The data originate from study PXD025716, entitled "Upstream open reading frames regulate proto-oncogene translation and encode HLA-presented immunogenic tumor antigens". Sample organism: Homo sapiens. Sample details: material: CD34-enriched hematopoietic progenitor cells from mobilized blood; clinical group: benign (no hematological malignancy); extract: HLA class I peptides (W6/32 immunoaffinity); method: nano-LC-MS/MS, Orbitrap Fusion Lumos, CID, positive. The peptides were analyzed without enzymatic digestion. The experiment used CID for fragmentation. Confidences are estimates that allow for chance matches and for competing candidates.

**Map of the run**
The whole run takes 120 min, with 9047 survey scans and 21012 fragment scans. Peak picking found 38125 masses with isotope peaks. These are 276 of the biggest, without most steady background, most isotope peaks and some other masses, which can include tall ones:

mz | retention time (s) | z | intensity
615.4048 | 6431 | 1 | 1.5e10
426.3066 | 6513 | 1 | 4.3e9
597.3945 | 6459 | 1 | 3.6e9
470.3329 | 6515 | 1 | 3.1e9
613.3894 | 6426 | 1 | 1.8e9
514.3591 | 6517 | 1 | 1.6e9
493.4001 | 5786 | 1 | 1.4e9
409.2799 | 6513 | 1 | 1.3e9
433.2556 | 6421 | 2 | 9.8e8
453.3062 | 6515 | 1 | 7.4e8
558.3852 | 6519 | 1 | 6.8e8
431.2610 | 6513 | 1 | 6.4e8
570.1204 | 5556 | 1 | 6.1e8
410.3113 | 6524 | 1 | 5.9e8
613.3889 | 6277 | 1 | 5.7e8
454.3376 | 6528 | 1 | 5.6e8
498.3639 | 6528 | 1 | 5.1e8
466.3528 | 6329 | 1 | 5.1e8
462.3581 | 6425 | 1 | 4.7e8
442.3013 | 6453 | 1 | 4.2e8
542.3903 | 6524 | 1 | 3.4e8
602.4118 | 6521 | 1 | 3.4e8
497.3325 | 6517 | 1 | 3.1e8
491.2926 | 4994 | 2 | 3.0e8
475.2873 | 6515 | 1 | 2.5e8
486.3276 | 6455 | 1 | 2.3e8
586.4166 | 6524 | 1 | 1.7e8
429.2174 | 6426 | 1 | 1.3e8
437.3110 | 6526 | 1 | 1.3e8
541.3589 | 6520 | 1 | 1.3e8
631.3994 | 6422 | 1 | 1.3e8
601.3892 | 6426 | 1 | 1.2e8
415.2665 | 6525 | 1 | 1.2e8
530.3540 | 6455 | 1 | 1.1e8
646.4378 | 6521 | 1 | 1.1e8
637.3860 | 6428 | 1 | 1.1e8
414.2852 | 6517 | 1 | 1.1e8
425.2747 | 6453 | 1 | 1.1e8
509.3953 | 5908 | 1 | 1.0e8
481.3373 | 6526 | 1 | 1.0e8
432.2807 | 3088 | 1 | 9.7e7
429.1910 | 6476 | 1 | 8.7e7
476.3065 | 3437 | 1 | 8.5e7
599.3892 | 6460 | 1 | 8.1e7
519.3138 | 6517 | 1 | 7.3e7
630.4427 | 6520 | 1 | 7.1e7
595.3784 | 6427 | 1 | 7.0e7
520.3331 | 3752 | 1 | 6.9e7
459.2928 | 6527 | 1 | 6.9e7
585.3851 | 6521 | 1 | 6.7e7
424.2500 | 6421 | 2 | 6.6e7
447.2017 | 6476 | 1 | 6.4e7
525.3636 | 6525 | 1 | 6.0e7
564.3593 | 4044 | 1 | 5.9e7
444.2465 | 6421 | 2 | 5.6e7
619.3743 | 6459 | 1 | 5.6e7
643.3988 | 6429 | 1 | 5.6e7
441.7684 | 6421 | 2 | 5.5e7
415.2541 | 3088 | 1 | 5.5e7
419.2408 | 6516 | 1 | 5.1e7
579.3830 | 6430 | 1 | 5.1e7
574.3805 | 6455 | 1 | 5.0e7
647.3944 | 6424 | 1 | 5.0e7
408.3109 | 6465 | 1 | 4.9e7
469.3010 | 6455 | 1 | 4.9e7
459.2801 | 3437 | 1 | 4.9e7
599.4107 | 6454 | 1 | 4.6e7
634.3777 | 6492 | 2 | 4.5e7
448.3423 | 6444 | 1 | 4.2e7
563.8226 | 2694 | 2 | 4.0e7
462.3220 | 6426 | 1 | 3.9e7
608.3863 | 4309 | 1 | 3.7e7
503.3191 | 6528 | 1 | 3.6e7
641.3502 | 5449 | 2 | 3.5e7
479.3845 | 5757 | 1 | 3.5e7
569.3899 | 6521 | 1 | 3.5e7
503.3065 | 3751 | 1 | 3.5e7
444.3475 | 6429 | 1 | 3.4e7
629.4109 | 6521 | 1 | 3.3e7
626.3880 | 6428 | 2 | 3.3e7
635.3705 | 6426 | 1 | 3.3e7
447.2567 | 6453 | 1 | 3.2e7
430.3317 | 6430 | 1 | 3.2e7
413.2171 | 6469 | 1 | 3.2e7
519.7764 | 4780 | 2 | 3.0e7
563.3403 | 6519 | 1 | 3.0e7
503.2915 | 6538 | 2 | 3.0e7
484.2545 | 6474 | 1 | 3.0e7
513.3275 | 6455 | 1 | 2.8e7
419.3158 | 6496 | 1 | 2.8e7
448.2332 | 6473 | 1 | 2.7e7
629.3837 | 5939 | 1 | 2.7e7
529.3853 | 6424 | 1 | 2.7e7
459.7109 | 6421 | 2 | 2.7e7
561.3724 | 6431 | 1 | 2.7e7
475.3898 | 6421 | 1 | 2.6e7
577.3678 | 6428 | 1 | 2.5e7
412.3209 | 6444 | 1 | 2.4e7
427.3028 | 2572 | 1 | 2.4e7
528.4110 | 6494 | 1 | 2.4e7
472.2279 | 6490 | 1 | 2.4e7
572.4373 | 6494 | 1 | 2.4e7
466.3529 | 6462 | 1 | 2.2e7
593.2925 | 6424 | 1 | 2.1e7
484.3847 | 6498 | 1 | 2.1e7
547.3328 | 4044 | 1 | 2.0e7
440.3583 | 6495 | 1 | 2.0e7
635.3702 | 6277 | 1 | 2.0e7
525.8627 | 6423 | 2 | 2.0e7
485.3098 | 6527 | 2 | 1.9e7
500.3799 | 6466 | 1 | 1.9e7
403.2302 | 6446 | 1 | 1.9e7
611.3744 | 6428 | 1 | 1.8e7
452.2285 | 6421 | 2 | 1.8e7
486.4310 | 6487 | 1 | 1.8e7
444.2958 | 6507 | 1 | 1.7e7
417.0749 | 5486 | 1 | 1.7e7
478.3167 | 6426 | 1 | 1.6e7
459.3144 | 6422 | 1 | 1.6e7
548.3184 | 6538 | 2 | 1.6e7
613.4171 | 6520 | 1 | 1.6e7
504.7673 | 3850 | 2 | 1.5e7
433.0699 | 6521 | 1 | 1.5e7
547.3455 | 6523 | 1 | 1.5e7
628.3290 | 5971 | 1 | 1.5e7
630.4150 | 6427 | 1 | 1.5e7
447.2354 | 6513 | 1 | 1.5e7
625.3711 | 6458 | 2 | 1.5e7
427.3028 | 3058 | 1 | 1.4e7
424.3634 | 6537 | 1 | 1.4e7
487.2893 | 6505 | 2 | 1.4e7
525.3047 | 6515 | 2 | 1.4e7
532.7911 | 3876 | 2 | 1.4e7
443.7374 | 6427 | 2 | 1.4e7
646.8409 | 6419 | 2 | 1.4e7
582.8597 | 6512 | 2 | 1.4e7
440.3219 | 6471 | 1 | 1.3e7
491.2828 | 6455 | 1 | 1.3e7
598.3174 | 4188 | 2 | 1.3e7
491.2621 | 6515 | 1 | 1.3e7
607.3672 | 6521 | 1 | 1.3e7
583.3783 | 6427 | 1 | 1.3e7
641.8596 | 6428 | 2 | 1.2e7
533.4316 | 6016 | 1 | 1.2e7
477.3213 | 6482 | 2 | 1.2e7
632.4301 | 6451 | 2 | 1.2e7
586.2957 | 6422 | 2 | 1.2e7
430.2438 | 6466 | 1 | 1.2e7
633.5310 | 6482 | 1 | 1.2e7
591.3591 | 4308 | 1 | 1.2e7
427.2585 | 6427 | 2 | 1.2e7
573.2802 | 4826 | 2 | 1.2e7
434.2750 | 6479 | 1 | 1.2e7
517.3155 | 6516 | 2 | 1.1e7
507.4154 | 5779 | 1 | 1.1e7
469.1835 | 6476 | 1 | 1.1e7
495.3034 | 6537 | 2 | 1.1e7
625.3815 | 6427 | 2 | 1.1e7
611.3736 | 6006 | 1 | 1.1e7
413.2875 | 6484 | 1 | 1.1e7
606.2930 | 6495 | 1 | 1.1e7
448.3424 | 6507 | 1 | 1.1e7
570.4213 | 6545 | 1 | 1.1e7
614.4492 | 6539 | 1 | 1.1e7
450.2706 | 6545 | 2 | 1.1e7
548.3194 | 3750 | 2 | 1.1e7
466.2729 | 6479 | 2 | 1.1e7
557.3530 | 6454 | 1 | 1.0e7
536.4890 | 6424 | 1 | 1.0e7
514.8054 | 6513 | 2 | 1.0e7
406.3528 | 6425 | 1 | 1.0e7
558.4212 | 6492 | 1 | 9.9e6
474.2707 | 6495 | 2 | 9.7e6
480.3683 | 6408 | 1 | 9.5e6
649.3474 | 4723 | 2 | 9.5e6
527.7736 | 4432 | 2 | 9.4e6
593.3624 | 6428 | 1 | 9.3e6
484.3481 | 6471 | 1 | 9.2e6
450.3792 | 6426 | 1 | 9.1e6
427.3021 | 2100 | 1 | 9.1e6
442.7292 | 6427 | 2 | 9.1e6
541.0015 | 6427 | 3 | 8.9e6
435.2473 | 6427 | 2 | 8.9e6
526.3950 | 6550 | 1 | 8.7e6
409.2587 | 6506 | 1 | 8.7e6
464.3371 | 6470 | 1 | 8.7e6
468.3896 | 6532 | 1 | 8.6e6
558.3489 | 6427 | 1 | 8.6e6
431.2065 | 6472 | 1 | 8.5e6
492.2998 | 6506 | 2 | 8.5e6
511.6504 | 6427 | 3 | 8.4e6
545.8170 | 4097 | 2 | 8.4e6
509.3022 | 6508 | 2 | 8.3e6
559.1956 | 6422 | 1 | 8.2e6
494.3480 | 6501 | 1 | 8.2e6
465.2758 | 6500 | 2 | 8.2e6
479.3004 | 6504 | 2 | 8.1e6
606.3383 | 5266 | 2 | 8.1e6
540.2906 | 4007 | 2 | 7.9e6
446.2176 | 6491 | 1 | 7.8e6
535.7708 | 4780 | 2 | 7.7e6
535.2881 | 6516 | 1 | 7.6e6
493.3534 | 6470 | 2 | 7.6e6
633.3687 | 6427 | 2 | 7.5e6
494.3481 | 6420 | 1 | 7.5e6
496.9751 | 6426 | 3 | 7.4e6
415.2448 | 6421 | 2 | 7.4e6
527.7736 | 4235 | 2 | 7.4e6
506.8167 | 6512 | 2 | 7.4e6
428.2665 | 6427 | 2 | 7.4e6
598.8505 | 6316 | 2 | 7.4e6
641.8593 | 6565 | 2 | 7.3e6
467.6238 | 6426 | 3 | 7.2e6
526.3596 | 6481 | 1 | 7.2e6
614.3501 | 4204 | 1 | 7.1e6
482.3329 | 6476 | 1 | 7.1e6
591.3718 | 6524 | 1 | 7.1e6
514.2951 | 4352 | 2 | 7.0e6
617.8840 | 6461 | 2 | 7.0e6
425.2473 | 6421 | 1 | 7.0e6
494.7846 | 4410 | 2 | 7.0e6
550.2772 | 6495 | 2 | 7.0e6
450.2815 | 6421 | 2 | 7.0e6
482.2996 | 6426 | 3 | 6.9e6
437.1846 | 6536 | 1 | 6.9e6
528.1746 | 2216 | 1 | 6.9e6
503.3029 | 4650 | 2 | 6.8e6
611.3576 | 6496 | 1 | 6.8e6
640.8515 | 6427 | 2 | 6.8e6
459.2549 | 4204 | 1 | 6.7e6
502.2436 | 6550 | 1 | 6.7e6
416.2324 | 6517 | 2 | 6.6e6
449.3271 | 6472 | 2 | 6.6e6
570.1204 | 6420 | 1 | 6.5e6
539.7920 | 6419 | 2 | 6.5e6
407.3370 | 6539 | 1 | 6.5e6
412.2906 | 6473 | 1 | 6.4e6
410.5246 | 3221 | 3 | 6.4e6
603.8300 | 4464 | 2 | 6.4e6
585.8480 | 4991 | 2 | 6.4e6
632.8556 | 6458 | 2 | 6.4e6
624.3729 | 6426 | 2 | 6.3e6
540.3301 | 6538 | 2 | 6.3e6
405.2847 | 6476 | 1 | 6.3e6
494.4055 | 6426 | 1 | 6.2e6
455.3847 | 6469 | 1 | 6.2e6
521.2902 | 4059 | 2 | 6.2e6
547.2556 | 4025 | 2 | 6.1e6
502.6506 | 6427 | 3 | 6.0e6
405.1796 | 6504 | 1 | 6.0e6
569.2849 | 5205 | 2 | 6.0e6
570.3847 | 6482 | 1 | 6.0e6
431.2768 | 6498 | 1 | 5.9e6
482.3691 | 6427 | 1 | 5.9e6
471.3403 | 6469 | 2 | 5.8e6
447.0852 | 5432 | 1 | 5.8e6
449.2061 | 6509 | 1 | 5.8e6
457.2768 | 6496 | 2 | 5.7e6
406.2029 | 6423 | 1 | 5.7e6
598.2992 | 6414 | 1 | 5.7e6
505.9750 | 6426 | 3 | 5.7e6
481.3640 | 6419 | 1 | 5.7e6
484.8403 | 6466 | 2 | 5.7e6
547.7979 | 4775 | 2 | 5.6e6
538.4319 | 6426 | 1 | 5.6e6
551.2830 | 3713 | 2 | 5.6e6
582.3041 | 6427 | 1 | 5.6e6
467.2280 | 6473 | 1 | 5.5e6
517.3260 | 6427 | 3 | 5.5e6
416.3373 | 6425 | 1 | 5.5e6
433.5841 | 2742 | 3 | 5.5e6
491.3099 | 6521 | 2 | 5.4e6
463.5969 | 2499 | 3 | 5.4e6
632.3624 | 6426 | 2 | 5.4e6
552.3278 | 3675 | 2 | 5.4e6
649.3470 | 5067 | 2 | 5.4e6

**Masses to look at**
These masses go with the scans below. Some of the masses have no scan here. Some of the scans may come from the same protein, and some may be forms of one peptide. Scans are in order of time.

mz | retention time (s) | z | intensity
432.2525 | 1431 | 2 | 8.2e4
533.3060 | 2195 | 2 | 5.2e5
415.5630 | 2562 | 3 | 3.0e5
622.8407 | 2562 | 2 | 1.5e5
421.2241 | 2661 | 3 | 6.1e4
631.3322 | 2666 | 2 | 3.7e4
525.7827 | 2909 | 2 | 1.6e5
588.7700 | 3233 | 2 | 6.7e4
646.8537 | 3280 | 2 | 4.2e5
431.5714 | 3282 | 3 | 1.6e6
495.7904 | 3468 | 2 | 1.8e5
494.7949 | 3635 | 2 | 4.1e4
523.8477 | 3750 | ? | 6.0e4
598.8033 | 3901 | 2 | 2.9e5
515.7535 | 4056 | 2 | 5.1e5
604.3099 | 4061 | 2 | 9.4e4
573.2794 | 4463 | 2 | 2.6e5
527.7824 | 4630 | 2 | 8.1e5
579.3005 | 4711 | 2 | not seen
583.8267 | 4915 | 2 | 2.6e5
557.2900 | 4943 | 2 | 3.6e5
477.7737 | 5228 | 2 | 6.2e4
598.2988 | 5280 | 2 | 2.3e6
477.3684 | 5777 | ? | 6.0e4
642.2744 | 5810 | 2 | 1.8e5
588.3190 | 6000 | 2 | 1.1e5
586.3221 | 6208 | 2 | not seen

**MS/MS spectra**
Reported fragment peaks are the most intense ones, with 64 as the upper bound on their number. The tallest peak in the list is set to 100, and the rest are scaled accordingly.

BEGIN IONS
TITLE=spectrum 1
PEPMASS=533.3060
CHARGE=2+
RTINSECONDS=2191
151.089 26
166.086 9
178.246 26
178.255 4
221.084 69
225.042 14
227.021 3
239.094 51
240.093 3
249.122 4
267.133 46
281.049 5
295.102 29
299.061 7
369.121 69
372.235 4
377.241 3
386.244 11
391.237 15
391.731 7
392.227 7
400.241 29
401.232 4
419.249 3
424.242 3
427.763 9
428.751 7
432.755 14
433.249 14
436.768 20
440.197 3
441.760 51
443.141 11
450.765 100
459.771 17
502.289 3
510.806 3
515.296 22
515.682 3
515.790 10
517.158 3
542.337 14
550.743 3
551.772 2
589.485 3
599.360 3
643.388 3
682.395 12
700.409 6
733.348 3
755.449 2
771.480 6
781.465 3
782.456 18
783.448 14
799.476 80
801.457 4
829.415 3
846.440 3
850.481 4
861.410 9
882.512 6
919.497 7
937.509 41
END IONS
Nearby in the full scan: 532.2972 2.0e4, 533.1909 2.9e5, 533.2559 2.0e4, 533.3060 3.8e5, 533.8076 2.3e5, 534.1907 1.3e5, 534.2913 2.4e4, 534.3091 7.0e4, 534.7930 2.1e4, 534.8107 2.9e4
Ranking:
- KSRGIGTVTF	very strong
Annotated peaks:
  166.09 y1
  267.13 y2
  850.48 y8
  937.51 y9
  372.24 b3
  542.34 b5
  599.36 b6
  700.41 b7
  799.48 b8
  400.24 b8^2
  450.77 b9^2
  249.12 y2-H2O
  919.50 y9-H2O
  682.40 b7-H2O
  781.47 b8-H2O
  782.46 b8-NH3
  391.24 b8-H2O^2
  391.73 b8-NH3^2
  882.51 b9-H2O
  441.76 b9-H2O^2
  771.48 a8

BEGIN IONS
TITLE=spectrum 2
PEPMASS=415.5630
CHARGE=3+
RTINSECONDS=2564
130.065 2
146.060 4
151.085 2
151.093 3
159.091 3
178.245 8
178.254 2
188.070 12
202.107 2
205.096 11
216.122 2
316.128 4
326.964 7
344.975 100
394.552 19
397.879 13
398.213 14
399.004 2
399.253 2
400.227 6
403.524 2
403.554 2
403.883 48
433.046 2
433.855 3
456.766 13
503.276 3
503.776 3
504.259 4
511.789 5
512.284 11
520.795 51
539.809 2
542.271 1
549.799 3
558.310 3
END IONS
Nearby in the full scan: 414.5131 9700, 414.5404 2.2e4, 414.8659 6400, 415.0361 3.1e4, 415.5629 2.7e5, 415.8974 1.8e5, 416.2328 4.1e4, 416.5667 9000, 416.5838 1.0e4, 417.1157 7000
Ranking:
- RVKSVNLDQW	strong
Annotated peaks:
  205.10 y1
  399.25 b7^2
  456.77 b8^2
  520.80 b9^2
  316.13 y2-NH3
  511.79 b9-H2O^2
  512.28 b9-NH3^2
  159.09 imm(W)

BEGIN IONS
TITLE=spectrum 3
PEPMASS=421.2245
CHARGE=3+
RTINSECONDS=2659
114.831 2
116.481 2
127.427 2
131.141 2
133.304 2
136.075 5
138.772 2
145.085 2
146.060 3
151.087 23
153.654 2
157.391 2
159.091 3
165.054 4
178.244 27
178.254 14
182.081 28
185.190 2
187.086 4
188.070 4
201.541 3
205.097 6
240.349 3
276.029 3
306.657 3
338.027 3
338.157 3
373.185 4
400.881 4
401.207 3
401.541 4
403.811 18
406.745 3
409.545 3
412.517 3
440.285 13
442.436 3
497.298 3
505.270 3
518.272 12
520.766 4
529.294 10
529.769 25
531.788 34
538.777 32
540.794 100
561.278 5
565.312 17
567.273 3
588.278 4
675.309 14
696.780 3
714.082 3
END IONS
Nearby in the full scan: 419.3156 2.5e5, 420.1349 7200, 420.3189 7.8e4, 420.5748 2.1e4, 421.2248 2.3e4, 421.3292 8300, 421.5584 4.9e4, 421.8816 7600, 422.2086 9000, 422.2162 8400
Ranking:
- KTLPFSRSYY	strong
Annotated peaks:
  182.08 y1
  588.28 y4
  675.31 y5
  338.16 y5^2
  440.29 b4
  540.79 b9^2
  406.75 b7-H2O^2
  531.79 b9-H2O^2
  136.08 imm(Y)

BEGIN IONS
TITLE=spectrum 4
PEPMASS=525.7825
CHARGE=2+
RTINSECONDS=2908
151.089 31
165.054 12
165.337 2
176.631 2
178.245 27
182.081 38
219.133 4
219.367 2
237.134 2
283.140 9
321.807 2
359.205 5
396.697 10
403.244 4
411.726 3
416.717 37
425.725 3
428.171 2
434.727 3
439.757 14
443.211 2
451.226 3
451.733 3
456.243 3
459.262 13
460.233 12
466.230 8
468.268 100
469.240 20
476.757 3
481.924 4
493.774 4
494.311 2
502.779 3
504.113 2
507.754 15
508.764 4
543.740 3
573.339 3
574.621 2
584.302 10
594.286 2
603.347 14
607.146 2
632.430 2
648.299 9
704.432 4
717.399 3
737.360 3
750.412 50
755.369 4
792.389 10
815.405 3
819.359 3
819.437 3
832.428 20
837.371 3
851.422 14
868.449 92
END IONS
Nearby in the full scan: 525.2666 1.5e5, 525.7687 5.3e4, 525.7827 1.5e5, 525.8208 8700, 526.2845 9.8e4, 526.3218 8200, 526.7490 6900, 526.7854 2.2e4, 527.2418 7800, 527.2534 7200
Ranking:
- DGKFRLDSI	very strong
Annotated peaks:
  219.13 y2
  603.35 y5
  750.41 y6
  439.76 y7^2
  468.27 y8^2
  717.40 b6
  359.21 b6^2
  832.43 b7
  416.72 b7^2
  460.23 b8^2
  459.26 y8-H2O^2
  283.14 b3-H2O
  815.41 b7-NH3
  451.23 b8-H2O^2
Another precursor seems to contribute: VIDQQNGLY (2+), giving y1 182.08, b4 456.24, y4 466.23, b5 584.30, y5 594.29, b7 755.37, y7 837.37, b8 868.45

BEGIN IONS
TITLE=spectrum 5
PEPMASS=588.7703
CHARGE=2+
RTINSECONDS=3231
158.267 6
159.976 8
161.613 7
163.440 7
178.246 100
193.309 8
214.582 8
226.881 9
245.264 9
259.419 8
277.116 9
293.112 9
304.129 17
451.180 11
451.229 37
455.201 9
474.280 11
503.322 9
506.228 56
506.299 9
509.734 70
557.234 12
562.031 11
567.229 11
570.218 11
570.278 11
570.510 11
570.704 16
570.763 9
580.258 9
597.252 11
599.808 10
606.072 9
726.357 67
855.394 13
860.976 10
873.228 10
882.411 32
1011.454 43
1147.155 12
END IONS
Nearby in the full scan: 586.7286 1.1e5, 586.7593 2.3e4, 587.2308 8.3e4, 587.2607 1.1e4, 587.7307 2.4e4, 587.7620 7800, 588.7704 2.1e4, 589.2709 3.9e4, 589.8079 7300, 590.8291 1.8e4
Ranking:
- ASYEFQREF	very strong
Annotated peaks:
  451.23 y3
  726.36 y5
  855.39 y6
  509.73 y7^2
  451.18 b4
  882.41 b7
  1011.45 b8
  506.23 b8^2
  277.12 y2-H2O
  304.13 b3-H2O
  580.26 p-NH3^2
  293.11 internal-YE

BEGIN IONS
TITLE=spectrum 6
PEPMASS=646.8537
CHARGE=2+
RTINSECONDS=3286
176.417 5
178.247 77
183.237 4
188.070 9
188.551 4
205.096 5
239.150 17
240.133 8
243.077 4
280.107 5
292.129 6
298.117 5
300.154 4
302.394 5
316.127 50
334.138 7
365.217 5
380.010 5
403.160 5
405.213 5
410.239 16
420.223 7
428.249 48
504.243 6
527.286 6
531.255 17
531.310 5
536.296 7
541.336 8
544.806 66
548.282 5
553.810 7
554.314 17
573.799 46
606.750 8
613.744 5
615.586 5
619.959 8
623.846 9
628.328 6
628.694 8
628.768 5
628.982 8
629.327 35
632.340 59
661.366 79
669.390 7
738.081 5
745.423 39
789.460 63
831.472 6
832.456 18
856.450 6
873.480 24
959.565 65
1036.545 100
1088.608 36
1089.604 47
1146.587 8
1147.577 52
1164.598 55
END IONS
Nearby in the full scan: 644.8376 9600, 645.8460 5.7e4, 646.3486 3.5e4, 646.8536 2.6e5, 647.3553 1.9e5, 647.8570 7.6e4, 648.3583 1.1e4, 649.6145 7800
Ranking:
- KQYQIKGLEW	very strong
Annotated peaks:
  205.10 y1
  334.14 y2
  504.24 y4
  632.34 y5
  745.42 y6
  873.48 y7
  1036.55 y8
  1164.60 y9
  420.22 b3
  548.28 b4
  661.37 b5
  789.46 b6
  959.57 b8
  1088.61 b9
  544.81 b9^2
  316.13 y2-H2O
  856.45 y7-NH3
  1146.59 y9-H2O
  1147.58 y9-NH3
  573.80 y9-H2O^2
  239.15 b2-H2O
  240.13 b2-NH3
  531.26 b4-NH3
  536.30 b9-NH3^2
  292.13 internal-QY
  300.15 internal-GLE
  405.21 internal-YQI
  428.25 internal-KGLE
  1089.60 b9+i

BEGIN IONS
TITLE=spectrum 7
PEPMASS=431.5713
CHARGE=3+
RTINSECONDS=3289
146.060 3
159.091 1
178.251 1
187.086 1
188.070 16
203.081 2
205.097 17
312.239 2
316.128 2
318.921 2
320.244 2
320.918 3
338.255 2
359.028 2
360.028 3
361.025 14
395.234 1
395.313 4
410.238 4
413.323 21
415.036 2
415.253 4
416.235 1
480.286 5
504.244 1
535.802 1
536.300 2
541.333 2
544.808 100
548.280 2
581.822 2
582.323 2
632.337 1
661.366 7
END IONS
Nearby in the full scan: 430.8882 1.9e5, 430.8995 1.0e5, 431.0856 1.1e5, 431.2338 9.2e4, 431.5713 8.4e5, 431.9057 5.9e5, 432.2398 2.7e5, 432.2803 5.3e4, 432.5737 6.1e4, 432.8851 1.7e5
The same neutral mass as scan 6, at another charge and at about the same time. Shared peaks include that scan's b4, b5, b9^2, y1, y4 and y5.
Ranking:
- KQYQIKGLEW	very strong
Annotated peaks:
  205.10 y1
  504.24 y4
  632.34 y5
  548.28 b4
  661.37 b5
  395.23 b6^2
  480.29 b8^2
  544.81 b9^2
  187.09 y1-H2O
  316.13 y2-H2O
  535.80 b9-H2O^2
  536.30 b9-NH3^2
  159.09 imm(W)

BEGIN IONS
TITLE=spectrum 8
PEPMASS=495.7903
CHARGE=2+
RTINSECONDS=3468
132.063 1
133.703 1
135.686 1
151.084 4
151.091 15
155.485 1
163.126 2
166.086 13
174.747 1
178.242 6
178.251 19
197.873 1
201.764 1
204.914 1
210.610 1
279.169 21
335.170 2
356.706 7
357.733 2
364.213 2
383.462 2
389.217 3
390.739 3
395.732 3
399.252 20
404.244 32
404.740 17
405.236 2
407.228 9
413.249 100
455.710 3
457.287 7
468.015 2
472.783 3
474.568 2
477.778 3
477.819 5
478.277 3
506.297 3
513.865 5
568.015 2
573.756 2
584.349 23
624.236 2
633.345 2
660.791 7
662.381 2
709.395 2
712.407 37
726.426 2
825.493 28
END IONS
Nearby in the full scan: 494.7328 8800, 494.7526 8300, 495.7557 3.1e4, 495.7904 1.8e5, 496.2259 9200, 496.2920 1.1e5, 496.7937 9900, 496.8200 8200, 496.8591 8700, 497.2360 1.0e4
Ranking:
- ATRGVVQLF	very strong
Annotated peaks:
  166.09 y1
  279.17 y2
  407.23 y3
  506.30 y4
  662.38 y6
  584.35 b6
  712.41 b7
  356.71 b7^2
  825.49 b8
  413.25 b8^2
  389.22 y3-H2O
  404.24 b8-H2O^2
  404.74 b8-NH3^2

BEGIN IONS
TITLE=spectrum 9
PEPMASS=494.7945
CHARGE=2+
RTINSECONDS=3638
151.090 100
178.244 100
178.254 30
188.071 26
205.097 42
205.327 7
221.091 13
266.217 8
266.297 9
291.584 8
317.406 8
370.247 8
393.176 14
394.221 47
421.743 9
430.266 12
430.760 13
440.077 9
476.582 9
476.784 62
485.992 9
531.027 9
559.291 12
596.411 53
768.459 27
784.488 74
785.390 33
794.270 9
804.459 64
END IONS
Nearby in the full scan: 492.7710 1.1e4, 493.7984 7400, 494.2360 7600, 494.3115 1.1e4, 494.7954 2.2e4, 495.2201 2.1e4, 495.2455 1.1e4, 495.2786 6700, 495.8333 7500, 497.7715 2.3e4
Ranking:
- LAGKILSTW	strong
Annotated peaks:
  205.10 y1
  393.18 y3
  804.46 y7
  370.25 b4
  596.41 b6
  784.49 b8
  394.22 y7-NH3^2

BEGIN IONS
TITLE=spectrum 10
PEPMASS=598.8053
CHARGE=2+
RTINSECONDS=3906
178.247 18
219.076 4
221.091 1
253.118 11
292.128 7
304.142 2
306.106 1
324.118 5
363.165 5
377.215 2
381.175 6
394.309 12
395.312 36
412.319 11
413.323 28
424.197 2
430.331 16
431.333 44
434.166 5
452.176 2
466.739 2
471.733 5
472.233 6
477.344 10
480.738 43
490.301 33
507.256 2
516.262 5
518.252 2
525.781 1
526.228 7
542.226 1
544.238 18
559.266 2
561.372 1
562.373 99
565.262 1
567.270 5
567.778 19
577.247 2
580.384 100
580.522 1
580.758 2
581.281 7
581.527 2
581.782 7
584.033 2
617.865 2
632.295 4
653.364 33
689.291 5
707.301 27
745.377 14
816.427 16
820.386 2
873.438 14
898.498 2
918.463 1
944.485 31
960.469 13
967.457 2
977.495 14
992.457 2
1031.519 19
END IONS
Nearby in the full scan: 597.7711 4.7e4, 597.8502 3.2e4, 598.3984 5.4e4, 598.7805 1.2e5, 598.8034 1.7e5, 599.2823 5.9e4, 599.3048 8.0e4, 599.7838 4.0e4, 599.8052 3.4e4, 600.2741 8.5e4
Ranking:
- KTFIYYQSF	very strong
Annotated peaks:
  253.12 y2
  381.18 y3
  544.24 y4
  707.30 y5
  820.39 y6
  967.46 y7
  377.22 b3
  490.30 b4
  653.36 b5
  816.43 b6
  944.49 b7
  1031.52 b8
  516.26 b8^2
  363.17 y3-H2O
  526.23 y4-H2O
  689.29 y5-H2O
  507.26 b8-H2O^2
  542.23 internal-YYQS

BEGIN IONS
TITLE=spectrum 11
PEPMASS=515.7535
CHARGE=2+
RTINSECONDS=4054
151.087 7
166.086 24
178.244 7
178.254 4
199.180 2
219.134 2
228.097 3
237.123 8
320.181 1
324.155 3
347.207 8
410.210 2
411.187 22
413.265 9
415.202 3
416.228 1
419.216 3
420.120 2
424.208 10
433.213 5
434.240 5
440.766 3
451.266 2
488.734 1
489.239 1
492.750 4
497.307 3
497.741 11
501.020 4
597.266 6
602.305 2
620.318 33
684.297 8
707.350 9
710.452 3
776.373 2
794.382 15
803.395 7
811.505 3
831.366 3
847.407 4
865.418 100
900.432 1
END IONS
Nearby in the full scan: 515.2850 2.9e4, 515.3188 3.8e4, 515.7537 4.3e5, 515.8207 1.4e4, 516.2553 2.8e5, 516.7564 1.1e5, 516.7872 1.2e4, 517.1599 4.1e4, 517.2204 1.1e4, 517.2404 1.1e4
Ranking:
- KAFSWSSAF	very strong
Annotated peaks:
  166.09 y1
  237.12 y2
  324.16 y3
  411.19 y4
  597.27 y5
  684.30 y6
  831.37 y7
  347.21 b3
  434.24 b4
  620.32 b5
  707.35 b6
  794.38 b7
  865.42 b8
  433.21 b8^2
  416.23 b4-H2O
  602.31 b5-H2O
  776.37 b7-H2O
  847.41 b8-H2O
  424.21 b8-H2O^2

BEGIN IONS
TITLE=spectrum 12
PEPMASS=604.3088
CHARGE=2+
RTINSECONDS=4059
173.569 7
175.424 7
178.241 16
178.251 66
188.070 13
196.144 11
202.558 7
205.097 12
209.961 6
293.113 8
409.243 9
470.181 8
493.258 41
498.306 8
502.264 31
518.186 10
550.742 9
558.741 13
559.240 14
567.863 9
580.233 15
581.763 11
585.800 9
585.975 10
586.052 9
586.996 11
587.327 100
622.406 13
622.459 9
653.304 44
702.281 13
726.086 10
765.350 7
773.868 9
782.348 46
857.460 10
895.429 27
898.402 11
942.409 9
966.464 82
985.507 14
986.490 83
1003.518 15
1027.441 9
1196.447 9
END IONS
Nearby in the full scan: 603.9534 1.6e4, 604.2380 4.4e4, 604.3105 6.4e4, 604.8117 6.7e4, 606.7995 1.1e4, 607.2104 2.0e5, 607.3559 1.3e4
Ranking:
- QLALERYEW	very strong
Annotated peaks:
  205.10 y1
  653.30 y4
  782.35 y5
  895.43 y6
  966.46 y7
  1003.52 b8
  502.26 b8^2
  409.24 b4-NH3
  985.51 b8-H2O
  986.49 b8-NH3
  493.26 b8-H2O^2
  293.11 internal-YE

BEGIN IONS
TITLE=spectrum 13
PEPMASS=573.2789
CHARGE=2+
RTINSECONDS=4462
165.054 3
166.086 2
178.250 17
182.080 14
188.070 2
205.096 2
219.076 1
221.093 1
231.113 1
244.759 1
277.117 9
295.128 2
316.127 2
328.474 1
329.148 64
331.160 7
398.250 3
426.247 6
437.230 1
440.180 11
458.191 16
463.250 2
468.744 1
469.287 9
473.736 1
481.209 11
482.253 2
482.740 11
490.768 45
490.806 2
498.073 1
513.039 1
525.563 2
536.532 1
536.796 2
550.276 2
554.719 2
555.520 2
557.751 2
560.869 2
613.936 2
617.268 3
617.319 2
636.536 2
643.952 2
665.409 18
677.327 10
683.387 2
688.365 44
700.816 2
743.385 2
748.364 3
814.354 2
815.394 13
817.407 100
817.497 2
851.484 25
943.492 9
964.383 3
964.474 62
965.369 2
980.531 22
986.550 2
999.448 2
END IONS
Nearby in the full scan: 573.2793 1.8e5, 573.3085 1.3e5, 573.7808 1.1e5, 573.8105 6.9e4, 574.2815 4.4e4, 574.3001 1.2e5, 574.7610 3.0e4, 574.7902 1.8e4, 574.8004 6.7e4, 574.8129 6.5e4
Ranking:
- KSDPFLEFY	very strong
Annotated peaks:
  182.08 y1
  329.15 y2
  458.19 y3
  815.39 y6
  331.16 b3
  688.37 b6
  817.41 b7
  964.47 b8
  482.74 b8^2
  440.18 y3-H2O
  999.45 y8-H2O
  473.74 b8-H2O^2
  277.12 internal-EF
Another precursor seems to contribute: RLQAPVWEF (2+), giving y1 166.09, y2 295.13, b3 398.25, b4 469.29, y3 481.21, b6 665.41, y5 677.33, y6 748.36, b7 851.48, b8 980.53

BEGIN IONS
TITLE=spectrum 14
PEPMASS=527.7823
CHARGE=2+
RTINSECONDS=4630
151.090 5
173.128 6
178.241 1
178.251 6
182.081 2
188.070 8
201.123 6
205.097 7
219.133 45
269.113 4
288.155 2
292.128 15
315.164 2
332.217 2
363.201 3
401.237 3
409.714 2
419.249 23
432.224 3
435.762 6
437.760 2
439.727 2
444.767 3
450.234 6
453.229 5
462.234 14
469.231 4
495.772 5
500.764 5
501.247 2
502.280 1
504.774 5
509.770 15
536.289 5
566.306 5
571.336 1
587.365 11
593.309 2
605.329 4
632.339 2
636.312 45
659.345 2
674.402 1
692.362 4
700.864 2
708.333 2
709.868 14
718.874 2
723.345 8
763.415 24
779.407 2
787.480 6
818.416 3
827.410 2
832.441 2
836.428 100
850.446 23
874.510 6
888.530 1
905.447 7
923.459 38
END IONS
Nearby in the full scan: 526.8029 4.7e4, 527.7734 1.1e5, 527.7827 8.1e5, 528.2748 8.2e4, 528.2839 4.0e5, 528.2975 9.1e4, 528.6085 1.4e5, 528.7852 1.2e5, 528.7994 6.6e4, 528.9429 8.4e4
Ranking:
- KSFSWSISL	very strong
Annotated peaks:
  219.13 y2
  332.22 y3
  419.25 y4
  605.33 y5
  692.36 y6
  363.20 b3
  450.23 b4
  636.31 b5
  723.35 b6
  836.43 b7
  923.46 b8
  462.23 b8^2
  201.12 y2-H2O
  401.24 y4-H2O
  432.22 b4-H2O
  818.42 b7-H2O
  409.71 b7-H2O^2
  905.45 b8-H2O
  453.23 b8-H2O^2
  288.16 internal-SIS
Another precursor seems to contribute: KM[Oxidation]FIGGLSW (2+), giving y1 205.10, y2 292.13, b4 536.29, b5 593.31, y6 632.34, b7 763.42, y7 779.41, b8 850.45

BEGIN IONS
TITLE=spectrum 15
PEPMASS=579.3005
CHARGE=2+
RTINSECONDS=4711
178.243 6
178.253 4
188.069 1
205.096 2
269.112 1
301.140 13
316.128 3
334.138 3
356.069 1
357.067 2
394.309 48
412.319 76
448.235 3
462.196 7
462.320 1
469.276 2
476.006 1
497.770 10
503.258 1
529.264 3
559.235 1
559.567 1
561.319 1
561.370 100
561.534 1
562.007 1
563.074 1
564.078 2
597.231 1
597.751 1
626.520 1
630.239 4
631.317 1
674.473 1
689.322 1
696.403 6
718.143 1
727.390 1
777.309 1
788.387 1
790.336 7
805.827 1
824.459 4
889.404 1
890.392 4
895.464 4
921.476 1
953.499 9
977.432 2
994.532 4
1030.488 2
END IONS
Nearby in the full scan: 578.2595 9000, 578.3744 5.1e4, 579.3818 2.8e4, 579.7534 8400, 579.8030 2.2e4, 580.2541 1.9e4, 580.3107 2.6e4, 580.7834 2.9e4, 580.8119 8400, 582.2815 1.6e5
Ranking:
- QIQVNIQEW	strong
Annotated peaks:
  205.10 y1
  334.14 y2
  462.20 y3
  689.32 y5
  788.39 y6
  469.28 b4
  696.40 b6
  824.46 b7
  953.50 b8
  316.13 y2-H2O

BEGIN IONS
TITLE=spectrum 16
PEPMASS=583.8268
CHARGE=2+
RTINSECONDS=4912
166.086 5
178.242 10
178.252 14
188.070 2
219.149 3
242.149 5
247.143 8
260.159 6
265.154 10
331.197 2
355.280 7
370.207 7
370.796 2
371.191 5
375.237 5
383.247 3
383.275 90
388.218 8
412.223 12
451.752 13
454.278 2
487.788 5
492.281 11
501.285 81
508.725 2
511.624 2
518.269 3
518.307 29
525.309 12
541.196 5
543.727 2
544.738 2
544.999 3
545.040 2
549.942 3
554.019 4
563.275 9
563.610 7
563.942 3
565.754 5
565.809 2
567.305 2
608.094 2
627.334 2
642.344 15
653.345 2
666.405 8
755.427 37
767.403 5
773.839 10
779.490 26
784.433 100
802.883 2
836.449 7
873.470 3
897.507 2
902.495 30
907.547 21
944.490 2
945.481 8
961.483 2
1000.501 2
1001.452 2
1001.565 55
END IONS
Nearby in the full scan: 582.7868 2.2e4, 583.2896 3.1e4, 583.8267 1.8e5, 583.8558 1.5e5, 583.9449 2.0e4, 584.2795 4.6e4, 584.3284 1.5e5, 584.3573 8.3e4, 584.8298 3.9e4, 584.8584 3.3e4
Ranking:
- KTTPDVIFVF	very strong
Annotated peaks:
  166.09 y1
  265.15 y2
  412.22 y3
  525.31 y4
  836.45 y7
  331.20 b3
  642.34 b6
  755.43 b7
  902.50 b8
  451.75 b8^2
  1001.57 b9
  501.29 b9^2
  247.14 y2-H2O
  492.28 b9-H2O^2
Another precursor seems to contribute: RIIPWIQQL (2+), giving y2 260.16, b3 383.28, y3 388.22, b5 666.41, b6 779.49, y6 784.43, b7 907.55

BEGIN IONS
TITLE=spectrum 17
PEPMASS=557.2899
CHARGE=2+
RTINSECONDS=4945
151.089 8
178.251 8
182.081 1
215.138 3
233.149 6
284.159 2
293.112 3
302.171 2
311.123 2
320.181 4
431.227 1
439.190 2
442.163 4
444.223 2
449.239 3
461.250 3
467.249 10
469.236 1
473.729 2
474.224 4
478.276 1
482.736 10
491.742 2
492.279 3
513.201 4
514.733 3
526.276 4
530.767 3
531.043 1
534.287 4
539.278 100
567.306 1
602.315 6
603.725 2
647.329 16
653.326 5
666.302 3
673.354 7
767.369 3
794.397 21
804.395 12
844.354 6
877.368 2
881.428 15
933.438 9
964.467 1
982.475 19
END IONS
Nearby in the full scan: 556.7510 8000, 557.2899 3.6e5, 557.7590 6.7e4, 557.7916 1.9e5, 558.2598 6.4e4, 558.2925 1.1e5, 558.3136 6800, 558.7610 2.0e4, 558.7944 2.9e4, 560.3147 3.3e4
Ranking:
- KAFNWFSTL	very strong
Annotated peaks:
  233.15 y2
  320.18 y3
  467.25 y4
  653.33 y5
  767.37 y6
  461.25 b4
  647.33 b5
  794.40 b6
  881.43 b7
  982.48 b8
  491.74 b8^2
  215.14 y2-H2O
  302.17 y3-H2O
  449.24 y4-H2O
  444.22 b4-NH3
  964.47 b8-H2O
  482.74 b8-H2O^2

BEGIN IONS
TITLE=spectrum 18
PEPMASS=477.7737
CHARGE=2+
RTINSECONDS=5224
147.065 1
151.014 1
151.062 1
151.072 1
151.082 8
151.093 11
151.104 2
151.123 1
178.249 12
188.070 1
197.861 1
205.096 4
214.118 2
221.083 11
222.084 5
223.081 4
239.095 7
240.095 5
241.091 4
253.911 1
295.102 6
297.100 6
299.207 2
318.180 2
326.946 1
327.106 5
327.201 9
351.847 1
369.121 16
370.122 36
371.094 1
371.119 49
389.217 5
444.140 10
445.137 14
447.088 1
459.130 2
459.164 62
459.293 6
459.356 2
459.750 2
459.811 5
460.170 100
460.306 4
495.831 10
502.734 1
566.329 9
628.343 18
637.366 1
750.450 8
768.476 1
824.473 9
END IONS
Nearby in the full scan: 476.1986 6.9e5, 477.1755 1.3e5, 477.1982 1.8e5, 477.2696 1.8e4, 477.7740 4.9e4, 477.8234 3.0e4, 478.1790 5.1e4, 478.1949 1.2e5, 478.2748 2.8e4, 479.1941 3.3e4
Ranking:
- AAALPAAALW	strong
Annotated peaks:
  205.10 y1
  318.18 y2
  389.22 y3
  628.34 y6
  214.12 b3
  327.20 b4
  566.33 b7
  637.37 b8
  750.45 b9
  299.21 a4

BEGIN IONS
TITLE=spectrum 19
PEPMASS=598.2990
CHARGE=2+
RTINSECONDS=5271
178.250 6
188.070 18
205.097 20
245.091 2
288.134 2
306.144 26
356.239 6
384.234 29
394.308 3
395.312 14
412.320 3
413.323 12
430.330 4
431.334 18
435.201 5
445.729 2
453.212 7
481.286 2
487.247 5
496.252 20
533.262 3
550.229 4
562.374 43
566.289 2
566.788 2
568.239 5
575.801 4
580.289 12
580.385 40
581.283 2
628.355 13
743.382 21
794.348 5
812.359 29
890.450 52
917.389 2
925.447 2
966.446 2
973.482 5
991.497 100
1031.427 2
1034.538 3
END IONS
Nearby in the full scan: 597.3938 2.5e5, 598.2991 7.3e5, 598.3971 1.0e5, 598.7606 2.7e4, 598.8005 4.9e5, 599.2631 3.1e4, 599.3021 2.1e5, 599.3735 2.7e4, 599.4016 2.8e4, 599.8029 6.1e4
Ranking:
- RNLPFDFTW	very strong
Annotated peaks:
  205.10 y1
  306.14 y2
  453.21 y3
  568.24 y4
  812.36 y6
  925.45 y7
  384.23 b3
  481.29 b4
  628.36 b5
  743.38 b6
  890.45 b7
  445.73 b7^2
  991.50 b8
  496.25 b8^2
  288.13 y2-H2O
  435.20 y3-H2O
  550.23 y4-H2O
  794.35 y6-H2O
  973.48 b8-H2O
  487.25 b8-H2O^2
  356.24 a3

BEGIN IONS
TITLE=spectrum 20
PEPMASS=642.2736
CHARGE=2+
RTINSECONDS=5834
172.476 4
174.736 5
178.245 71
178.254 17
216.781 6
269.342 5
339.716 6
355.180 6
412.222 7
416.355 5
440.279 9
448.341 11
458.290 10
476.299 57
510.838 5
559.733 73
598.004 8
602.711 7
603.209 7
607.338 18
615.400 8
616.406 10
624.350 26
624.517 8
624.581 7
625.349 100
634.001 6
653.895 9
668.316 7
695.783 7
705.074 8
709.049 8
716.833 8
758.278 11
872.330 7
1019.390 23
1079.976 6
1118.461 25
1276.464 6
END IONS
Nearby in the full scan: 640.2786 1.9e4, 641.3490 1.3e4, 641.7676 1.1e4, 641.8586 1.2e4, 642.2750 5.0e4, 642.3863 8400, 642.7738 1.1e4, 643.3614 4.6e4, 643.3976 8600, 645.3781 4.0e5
Ranking:
- AM[Oxidation]FNDYNFVF	strong
Annotated peaks:
  412.22 y3
  758.28 b6
  872.33 b7
  1019.39 b8
  1118.46 b9

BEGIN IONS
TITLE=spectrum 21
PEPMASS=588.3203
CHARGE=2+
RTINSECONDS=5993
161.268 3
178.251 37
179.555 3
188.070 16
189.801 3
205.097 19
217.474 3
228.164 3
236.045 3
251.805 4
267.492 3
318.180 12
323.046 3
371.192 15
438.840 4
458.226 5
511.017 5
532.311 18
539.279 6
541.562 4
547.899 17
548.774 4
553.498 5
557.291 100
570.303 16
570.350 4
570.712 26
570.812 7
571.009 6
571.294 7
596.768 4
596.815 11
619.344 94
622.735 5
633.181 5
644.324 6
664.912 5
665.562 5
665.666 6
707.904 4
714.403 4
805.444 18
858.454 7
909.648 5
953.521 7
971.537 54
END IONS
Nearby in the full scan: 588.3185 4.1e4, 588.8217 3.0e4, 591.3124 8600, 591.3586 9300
Ranking:
- GLAESVSTLIW	very strong
Annotated peaks:
  205.10 y1
  318.18 y2
  532.31 y4
  619.34 y5
  805.44 y7
  371.19 b4
  458.23 b5
  557.29 b6
  644.32 b7
  858.45 b9
  971.54 b10
  539.28 b6-H2O
  953.52 b10-H2O

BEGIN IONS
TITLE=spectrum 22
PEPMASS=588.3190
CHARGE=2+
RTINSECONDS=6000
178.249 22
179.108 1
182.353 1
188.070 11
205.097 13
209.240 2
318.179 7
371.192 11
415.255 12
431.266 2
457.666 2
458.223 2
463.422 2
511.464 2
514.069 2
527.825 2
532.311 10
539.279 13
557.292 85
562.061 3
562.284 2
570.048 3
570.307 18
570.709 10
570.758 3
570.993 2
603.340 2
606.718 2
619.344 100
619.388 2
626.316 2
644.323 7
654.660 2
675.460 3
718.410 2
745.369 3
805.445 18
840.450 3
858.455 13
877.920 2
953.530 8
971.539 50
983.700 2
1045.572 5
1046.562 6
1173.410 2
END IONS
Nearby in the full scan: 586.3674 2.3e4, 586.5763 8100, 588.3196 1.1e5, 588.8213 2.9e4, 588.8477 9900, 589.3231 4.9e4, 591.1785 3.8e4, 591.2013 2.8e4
Same precursor as scan 21 and at about the same time. Shared peaks include that scan's b7, b9, b10, y1, y2, y4, y5 and y7.
Ranking:
- GLAESVSTLIW	very strong
Annotated peaks:
  205.10 y1
  318.18 y2
  431.27 y3
  532.31 y4
  619.34 y5
  718.41 y6
  805.45 y7
  371.19 b4
  458.22 b5
  557.29 b6
  644.32 b7
  745.37 b8
  858.46 b9
  971.54 b10
  539.28 b6-H2O
  626.32 b7-H2O
  840.45 b9-H2O
  953.53 b10-H2O
  415.26 internal-STLI

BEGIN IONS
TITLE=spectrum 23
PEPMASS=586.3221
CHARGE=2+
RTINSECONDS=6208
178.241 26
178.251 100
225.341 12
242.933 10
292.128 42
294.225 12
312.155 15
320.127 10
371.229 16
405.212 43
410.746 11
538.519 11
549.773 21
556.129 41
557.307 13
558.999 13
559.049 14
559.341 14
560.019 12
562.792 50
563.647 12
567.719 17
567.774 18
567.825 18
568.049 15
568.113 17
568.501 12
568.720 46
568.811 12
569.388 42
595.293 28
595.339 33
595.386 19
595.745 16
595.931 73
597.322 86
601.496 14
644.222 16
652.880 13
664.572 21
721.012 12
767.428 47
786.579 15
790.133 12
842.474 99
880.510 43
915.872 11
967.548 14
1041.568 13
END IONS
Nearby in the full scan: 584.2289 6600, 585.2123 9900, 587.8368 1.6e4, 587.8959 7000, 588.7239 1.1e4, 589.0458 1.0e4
Ranking:
- ISEPGLGLLSW	very strong
Annotated peaks:
  292.13 y2
  405.21 y3
  842.47 y8
  597.32 b6
  767.43 b8
  880.51 b9
  967.55 b10
  557.31 y5-H2O
  312.16 b3-H2O
  371.23 internal-GLLS

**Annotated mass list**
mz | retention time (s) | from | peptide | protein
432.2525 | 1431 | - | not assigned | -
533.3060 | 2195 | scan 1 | KSRGIGTVTF | HNRNPM
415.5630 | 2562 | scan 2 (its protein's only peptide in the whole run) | RVKSVNLDQW | SMAP1 (or a close relative) (rests on one peptide)
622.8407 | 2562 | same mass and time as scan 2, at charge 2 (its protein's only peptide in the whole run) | RVKSVNLDQW | SMAP1 (or a close relative) (rests on one peptide)
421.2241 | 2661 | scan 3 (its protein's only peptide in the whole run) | KTLPFSRSYY | SELL (rests on one peptide)
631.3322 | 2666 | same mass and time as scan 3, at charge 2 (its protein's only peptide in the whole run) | KTLPFSRSYY | SELL (rests on one peptide)
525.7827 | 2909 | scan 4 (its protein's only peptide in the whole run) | DGKFRLDSI | SOCS2 (rests on one peptide)
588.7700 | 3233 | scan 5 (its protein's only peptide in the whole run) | ASYEFQREF | MAIP1 (rests on one peptide)
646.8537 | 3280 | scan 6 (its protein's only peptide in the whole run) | KQYQIKGLEW | SMARCA4 (rests on one peptide)
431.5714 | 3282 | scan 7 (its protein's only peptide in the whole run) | KQYQIKGLEW | SMARCA4 (rests on one peptide)
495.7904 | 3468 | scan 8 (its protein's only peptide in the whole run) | ATRGVVQLF | RRP15 (rests on one peptide)
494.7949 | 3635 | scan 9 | LAGKILSTW | GPAT3
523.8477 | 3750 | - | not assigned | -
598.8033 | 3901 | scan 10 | KTFIYYQSF | ZNF14
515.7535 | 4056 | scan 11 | KAFSWSSAF | ZNF92
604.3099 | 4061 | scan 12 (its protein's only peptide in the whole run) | QLALERYEW | KDM6B (rests on one peptide)
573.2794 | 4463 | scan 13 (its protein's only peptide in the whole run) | KSDPFLEFY | CPNE2 (rests on one peptide)
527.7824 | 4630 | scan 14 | KSFSWSISL | ZNF14
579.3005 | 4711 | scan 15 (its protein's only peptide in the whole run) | QIQVNIQEW | CAPNS1 (rests on one peptide)
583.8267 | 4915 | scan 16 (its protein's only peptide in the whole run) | KTTPDVIFVF | RPS24 (rests on one peptide)
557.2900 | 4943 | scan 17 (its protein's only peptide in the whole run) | KAFNWFSTL | ZNF100 (or a close relative) (rests on one peptide)
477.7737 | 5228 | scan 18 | AAALPAAALW | TAP1
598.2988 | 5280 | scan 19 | RNLPFDFTW | HNRNPM
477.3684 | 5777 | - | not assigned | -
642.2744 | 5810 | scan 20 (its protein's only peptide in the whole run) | AM[Oxidation]FNDYNFVF | AMD1 (rests on one peptide)
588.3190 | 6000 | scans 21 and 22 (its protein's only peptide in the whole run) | GLAESVSTLIW | IST1 (rests on one peptide)
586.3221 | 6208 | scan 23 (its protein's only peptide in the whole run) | ISEPGLGLLSW | POLR3H (rests on one peptide)

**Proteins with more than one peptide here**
- Scans 1 and 19: 2 peptides of Heterogeneous nuclear ribonucleoprotein M (HNRNPM, P52272). These scans cover residues 242-251 and 658-666 of its 730 residues.
- Scans 10 and 14: 2 peptides of Zinc finger protein 14 (ZNF14, P17017). These scans cover residues 204-212 and 370-378 of its 642 residues.